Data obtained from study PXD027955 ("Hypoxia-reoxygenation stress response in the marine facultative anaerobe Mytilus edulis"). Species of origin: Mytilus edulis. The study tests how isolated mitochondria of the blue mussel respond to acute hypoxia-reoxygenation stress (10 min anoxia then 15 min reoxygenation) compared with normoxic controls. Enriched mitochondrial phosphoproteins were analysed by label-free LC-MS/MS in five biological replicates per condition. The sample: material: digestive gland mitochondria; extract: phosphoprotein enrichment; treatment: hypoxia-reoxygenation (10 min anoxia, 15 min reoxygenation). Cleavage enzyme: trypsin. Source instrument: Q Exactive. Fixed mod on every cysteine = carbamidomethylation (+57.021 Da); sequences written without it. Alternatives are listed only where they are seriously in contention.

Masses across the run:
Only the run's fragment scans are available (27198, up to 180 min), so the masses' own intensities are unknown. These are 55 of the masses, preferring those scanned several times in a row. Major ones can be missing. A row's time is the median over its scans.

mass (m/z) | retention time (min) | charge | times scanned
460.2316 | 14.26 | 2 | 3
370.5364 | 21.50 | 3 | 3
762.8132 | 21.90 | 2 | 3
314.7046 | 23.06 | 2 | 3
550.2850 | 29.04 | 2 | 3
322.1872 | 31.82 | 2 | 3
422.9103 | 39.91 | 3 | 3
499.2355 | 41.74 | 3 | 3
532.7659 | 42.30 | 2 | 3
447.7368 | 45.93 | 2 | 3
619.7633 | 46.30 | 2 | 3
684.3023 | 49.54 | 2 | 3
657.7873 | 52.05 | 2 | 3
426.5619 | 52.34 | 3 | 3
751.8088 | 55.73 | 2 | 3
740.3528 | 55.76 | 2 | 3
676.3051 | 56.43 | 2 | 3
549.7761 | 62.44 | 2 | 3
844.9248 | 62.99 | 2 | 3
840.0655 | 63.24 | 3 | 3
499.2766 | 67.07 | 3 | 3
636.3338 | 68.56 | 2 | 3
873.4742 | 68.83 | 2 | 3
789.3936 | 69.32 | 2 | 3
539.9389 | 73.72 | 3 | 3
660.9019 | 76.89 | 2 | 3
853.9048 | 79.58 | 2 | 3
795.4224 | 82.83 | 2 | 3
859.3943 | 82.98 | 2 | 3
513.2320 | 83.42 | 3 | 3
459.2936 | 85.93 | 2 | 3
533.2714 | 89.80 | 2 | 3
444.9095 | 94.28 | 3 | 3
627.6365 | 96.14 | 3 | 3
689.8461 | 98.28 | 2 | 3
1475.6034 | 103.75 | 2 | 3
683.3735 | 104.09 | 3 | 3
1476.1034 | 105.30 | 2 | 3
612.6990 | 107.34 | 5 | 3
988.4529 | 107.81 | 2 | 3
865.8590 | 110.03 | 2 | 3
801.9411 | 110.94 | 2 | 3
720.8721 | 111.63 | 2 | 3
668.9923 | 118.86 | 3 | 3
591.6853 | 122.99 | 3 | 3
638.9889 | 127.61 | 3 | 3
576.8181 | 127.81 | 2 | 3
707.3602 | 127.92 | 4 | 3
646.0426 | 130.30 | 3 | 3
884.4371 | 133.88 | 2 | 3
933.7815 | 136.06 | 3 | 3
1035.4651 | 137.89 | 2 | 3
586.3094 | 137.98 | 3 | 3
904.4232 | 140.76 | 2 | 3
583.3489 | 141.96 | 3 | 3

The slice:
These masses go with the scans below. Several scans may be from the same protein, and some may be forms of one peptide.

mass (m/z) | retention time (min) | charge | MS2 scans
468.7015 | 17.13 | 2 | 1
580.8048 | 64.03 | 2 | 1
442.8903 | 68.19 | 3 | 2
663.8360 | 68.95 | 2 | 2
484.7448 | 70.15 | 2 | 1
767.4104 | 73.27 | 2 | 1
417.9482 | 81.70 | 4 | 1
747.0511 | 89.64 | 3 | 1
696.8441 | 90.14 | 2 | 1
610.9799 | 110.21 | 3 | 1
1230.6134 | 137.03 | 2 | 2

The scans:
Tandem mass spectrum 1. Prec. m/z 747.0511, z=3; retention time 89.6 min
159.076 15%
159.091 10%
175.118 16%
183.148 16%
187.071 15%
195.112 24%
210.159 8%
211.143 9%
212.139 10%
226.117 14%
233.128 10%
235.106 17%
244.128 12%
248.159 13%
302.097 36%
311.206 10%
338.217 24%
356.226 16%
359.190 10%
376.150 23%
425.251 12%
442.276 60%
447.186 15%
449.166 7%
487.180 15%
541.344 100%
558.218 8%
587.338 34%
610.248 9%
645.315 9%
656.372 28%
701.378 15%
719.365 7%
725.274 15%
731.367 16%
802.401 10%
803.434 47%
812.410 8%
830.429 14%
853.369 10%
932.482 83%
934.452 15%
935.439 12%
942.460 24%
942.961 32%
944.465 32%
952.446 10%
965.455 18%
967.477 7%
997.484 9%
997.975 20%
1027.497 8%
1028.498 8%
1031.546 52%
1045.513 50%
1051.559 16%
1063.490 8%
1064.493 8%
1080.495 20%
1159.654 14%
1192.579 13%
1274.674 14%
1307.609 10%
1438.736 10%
Possible peptides:
  KVQPYDAYDKVEFDVPIGR	99%
Labelled peaks: y1 175.118, y4 442.276, y5 541.344, y6 656.372, y7 803.434, y8 932.482, y9 1031.546, y10 1159.654, y11 1274.674, y12(2+) 719.365, y14(2+) 812.410, y16(2+) 942.460, b3 356.226, b6 731.367, b7 802.401, b8 965.455, b9 1080.495, y4-NH3 425.251, y17-H2O(2+) 997.484, y17-NH3(2+) 997.975, b2-H2O 210.159, b2-NH3 211.143, b3-H2O 338.217, int DA-CO 159.076, int DA 187.071, int QP 226.117, int AY 235.106, int DK 244.128, int PYD 376.150, int PYDA 447.186, int PYDAY 610.248, int PYDAYD 725.274, y16(2+) iso1 942.961

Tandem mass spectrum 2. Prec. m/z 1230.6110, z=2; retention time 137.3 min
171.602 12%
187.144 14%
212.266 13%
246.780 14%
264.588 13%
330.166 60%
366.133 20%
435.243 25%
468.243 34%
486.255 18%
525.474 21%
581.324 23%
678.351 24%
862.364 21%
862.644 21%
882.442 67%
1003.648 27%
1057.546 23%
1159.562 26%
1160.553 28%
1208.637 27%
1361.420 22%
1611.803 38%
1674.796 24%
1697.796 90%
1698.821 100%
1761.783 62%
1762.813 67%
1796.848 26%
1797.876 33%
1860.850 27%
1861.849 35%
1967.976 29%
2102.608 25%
Possible peptides:
  TIDVGIVSSEDALNYGFSGVM[Oxidation]LR as its M+1 isotope	90%
Labelled peaks: y3 435.243, y6 678.351, y8 882.442, y10 1159.562, y15 1674.796, y16 1761.783, y17 1860.850, b3 330.166, b5 486.255, y11-CH4SO 1208.637, b5-H2O 468.243, b6-H2O 581.324, a2 187.144, y17 iso1 1861.849

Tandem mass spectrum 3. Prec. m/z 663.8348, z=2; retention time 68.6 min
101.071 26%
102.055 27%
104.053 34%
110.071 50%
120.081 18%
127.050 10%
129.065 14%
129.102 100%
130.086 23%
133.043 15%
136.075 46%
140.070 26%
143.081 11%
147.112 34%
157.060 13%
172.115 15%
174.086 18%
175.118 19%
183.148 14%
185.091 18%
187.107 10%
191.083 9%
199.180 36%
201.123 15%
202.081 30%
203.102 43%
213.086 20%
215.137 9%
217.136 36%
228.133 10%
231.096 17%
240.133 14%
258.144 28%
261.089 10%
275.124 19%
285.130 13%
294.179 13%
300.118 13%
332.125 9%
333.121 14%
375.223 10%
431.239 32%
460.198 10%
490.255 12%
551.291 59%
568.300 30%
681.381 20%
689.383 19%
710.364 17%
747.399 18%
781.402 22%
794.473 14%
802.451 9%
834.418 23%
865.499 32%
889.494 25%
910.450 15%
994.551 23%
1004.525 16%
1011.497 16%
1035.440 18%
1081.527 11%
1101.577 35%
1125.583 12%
Possible peptides:
  NSMEALIHHFK	99%
Labelled peaks: y1 147.112, y2 294.179, y3 431.239, y4 568.300, y5 681.381, y6 794.473, y7 865.499, y8 994.551, y9 1125.583, b2 202.081, b3 333.121, y1-H2O 129.102, y1-NH3 130.086, a2 174.086, int MEA 332.125, imm(E) 102.055, imm(M) 104.053, imm(H) 110.071, imm(F) 120.081

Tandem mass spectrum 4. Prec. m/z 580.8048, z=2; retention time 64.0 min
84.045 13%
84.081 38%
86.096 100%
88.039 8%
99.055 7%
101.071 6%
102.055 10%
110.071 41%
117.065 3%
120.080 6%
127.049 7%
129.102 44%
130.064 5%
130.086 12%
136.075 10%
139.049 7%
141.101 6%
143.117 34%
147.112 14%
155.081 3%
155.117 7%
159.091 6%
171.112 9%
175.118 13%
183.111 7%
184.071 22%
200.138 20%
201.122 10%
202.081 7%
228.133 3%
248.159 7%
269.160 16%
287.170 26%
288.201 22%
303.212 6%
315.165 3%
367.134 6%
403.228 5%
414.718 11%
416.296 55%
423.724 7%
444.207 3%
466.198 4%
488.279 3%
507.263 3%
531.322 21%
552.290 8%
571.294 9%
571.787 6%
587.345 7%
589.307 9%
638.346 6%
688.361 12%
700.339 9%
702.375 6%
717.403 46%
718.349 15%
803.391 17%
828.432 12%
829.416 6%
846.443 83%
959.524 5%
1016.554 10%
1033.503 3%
Possible peptides:
  GSGIEWDLRK	99%
Labelled peaks: y1 147.112, y2 303.212, y3 416.296, y4 531.322, y5 717.403, y6 846.443, y6(2+) 423.724, y7 959.524, y8 1016.554, y9(2+) 552.290, b3 202.081, b4 315.165, b5 444.207, y1-H2O 129.102, y1-NH3 130.086, y6-H2O 828.432, y6-NH3 829.416, y6-H2O(2+) 414.718, b2-H2O 127.049, b3-H2O 184.071, a2 117.065, a4 287.170, int GI-CO 143.117, int GI 171.112, int WDLR 571.294, imm(E-H2O) 84.045, imm(K-NH3) 84.081, imm(L/I) 86.096, imm(D) 88.039, imm(E) 102.055, imm(W) 159.091

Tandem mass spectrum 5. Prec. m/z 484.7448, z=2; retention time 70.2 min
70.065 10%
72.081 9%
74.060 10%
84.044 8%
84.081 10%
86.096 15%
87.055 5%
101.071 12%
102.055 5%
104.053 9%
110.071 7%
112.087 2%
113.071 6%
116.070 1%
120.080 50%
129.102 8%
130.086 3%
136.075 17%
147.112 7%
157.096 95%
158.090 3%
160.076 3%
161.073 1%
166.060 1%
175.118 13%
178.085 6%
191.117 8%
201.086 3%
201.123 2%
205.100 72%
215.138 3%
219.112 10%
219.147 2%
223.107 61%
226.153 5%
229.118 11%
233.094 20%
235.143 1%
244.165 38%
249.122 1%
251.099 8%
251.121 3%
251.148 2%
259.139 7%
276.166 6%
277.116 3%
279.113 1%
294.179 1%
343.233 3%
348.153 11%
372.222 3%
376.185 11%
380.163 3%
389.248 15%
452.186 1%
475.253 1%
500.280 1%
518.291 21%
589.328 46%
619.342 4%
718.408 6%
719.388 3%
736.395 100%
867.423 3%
Possible peptides:
  TMFAEITR	99%
Labelled peaks: y1 175.118, y2 276.166, y3 389.248, y4 518.291, y5 589.328, y6 736.395, b2 233.094, b3 380.163, y1-NH3 158.090, y2-NH3 259.139, y3-NH3 372.222, y4-H2O 500.280, a1 74.060, a2 205.100, int FA-CO 191.117, int AE 201.086, int IT 215.138, int FA 219.112, int MF-CO 251.121, int MF 279.113, int FAE 348.153, imm(E-H2O) 84.044, imm(L/I) 86.096, imm(E) 102.055, imm(M) 104.053, imm(R-NH3) 112.087, imm(F) 120.080

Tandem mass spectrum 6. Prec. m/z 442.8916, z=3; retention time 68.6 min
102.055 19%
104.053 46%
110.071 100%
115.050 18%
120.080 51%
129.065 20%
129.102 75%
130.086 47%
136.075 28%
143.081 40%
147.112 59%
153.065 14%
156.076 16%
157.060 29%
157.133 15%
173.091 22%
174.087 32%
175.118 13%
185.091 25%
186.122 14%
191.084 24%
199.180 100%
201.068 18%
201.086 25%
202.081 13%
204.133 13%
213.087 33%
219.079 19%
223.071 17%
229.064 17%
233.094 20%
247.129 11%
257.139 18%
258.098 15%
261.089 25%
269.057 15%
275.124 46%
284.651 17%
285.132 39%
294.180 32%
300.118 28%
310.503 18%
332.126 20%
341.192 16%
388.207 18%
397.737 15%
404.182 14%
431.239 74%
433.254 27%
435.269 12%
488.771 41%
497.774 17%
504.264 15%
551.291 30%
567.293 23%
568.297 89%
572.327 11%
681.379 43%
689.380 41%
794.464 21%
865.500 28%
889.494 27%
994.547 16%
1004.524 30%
Same neutral mass as scan 3, at another charge and at about the same time. Recurring here: that scan's y1, y2, y3, y4, y5, y6, y7 and y8.
Possible peptides:
  NSMEALIHHFK	99%
Labelled peaks: y1 147.112, y2 294.180, y3 431.239, y4 568.297, y4(2+) 284.651, y5 681.379, y5(2+) 341.192, y6 794.464, y6(2+) 397.737, y7 865.500, y7(2+) 433.254, y8 994.547, y8(2+) 497.774, b2 202.081, y1-H2O 129.102, y1-NH3 130.086, y8-H2O(2+) 488.771, a2 174.087, int EA-CO 173.091, int SM-CO 191.084, int SM-H2O 201.068, int EA 201.086, int SM 219.079, int ME-CO 233.094, int HH-CO 247.129, int HF-CO 257.139, int ME 261.089, int HH 275.124, int HF 285.132, int MEA 332.126, int IHH 388.207, int ALIH 435.269, imm(E) 102.055, imm(M) 104.053, imm(H) 110.071, imm(F) 120.080

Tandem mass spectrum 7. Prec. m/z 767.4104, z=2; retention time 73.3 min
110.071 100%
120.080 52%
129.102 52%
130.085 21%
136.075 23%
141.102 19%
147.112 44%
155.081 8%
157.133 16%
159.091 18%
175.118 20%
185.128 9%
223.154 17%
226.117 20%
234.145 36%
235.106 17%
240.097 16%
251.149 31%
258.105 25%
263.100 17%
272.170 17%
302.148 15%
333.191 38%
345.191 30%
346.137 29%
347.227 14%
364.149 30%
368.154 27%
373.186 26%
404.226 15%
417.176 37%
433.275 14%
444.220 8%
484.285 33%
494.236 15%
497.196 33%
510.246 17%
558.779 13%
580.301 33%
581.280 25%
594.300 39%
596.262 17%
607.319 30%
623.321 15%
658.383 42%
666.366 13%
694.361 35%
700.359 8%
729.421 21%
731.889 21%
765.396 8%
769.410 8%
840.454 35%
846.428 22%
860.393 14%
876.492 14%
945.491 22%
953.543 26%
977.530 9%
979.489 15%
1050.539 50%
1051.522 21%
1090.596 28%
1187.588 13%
Possible peptides:
  APGFAHLAGLDHISK	99%
Labelled peaks: y1 147.112, y2 234.145, y3 347.227, y4 484.285, y7 769.410, y8 840.454, y9 953.543, y10 1090.596, y14(2+) 731.889, b3 226.117, b4 373.186, b5 444.220, b6 581.280, b7 694.361, b8 765.396, b11 1050.539, b12 1187.588, b12(2+) 594.300, y1-H2O 129.102, y1-NH3 130.085, a2 141.102, a4 345.191, a7 666.366, int PG 155.081, int LA-CO 157.133, int LA 185.128, int HL-CO 223.154, int HL 251.149, int PGF 302.148, int PGFAH 510.246, imm(H) 110.071, imm(F) 120.080

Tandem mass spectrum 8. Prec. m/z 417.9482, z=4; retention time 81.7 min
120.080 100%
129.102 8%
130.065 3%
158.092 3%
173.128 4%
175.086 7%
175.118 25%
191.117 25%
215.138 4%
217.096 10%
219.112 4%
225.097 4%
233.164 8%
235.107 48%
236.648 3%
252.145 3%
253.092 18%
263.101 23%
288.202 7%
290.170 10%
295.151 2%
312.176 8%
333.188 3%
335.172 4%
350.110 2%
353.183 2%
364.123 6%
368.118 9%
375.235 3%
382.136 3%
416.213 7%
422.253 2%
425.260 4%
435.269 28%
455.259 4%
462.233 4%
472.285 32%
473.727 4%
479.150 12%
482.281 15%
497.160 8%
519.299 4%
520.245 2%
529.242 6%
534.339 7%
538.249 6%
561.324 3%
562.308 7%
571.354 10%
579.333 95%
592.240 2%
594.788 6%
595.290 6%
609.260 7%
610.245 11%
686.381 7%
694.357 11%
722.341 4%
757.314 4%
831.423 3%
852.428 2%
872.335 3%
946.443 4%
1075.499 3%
Possible peptides:
  AFDFIEDHDPGIHR	99%
Labelled peaks: y1 175.118, y2 312.176, y3 425.260, y4 482.281, y5 579.333, y5(2+) 290.170, y6 694.357, y7 831.423, y7(2+) 416.213, y8 946.443, y8(2+) 473.727, y9(2+) 538.249, y10(2+) 594.788, b2 219.112, y1-NH3 158.092, y2-NH3 295.151, y5-NH3 562.308, y9-H2O(2+) 529.242, a2 191.117, int DH-CO 225.097, int FD-CO 235.107, int DH 253.092, int FD 263.101, int EDH-H2O 364.123, int DHD 368.118, int EDH 382.136, int EDHD 497.160, imm(F) 120.080, y10(2+) iso1 595.290

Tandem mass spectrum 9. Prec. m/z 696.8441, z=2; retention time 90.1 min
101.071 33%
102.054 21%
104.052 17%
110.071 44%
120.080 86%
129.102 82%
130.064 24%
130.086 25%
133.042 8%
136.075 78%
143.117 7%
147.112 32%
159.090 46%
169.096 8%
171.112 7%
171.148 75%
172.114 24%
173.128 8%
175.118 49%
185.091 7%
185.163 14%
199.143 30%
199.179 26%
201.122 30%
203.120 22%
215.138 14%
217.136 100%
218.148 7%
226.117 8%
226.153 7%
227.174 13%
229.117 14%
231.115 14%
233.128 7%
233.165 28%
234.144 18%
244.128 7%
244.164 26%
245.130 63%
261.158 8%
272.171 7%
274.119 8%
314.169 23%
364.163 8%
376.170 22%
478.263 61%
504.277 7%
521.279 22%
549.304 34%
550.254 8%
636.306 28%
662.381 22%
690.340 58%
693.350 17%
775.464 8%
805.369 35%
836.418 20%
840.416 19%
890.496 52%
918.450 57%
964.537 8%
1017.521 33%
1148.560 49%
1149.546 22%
Possible peptides:
  MIMVLDGETVER	99%
Labelled peaks: y1 175.118, y4 504.277, y6 690.340, y7 805.369, y8 918.450, y9 1017.521, y10 1148.560, b2 245.130, b3 376.170, a2 217.136, imm(E) 102.054, imm(M) 104.052

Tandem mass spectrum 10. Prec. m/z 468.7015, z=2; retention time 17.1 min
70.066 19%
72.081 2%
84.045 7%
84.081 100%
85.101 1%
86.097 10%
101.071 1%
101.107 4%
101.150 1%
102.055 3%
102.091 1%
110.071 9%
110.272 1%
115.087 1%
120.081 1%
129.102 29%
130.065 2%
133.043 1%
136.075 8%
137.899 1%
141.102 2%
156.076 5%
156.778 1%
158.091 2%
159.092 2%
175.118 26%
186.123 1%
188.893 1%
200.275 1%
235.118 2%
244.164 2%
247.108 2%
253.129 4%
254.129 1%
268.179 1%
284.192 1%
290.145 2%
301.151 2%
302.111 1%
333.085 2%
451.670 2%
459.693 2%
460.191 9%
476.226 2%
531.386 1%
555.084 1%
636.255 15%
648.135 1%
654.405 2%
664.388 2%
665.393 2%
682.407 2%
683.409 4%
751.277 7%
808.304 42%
Possible peptides:
  KGDCWDR	99%
Labelled peaks: y1 175.118, y2 290.145, y3 476.226, y4 636.255, y5 751.277, y6 808.304, b2 186.123, b3 301.151, y1-NH3 158.091, a1 101.107, parent-H2O(2+) 459.693, parent-NH3(2+) 460.191, int GDC 333.085, imm(K-NH3) 84.081, imm(C(cam)) 133.043, imm(W) 159.092

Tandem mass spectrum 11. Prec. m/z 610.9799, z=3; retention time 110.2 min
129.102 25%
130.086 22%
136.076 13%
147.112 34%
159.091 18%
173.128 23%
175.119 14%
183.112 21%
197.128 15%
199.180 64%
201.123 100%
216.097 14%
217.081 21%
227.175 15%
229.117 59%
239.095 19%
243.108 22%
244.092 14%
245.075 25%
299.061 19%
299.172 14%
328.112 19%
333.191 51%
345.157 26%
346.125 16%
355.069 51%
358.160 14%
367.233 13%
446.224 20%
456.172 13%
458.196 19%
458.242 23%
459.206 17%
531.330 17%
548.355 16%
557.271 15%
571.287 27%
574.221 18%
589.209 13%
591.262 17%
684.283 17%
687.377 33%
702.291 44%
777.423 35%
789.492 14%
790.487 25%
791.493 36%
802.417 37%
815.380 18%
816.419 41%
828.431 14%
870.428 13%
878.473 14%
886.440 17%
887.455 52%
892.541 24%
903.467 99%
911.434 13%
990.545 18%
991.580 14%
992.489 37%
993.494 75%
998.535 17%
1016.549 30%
Possible peptides:
  IDETDQLLTNNQIWK	99%
Labelled peaks: y1 147.112, y2 333.191, y6 802.417, y7 903.467, y8 1016.549, b2 229.117, b3 358.160, b4 459.206, b6 702.291, b7 815.380, y1-H2O 129.102, y1-NH3 130.086, y7-NH3 886.440, y8-H2O 998.535, b6-H2O 684.283, b8-NH3 911.434, a2 201.123, int DET-H2O 328.112, int DET 346.125, int TNNQ 458.196, imm(W) 159.091

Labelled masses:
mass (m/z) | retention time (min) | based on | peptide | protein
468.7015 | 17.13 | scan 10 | KGDCWDR | Complex I-49kD (A0A8S3RW55)
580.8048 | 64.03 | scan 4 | GSGIEWDLRK | Complex I-49kD (A0A8S3RW55)
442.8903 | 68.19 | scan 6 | NSMEALIHHFK | Complex I-49kD (A0A8S3RW55)
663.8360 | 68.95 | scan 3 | NSMEALIHHFK | Complex I-49kD (A0A8S3RW55)
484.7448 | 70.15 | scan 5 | TMFAEITR | Complex I-49kD (A0A8S3RW55)
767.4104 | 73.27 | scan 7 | APGFAHLAGLDHISK | Complex I-49kD (A0A8S3RW55)
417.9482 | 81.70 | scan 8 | AFDFIEDHDPGIHR | Protein FAM114A2 (A0A8S3V165)
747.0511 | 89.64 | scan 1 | KVQPYDAYDKVEFDVPIGR | Complex I-49kD (A0A8S3RW55)
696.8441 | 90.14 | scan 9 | MIMVLDGETVER | Complex I-49kD (A0A8S3RW55)
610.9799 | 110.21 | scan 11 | IDETDQLLTNNQIWK | Complex I-49kD (A0A8S3RW55)
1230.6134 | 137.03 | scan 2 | TIDVGIVSSEDALNYGFSGVM[Oxidation]LR as its M+1 isotope | Complex I-49kD (A0A8S3RW55)

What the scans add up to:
- Scans 1, 2, 3, 4, 5, 6, 7, 9, 10 and 11: 9 peptides of Complex I-49kD (MEDL_26464, A0A8S3RW55). These scans cover residues 30-41, 105-112, 180-194, 197-254, 298-308 and 351-365 of its 388 residues.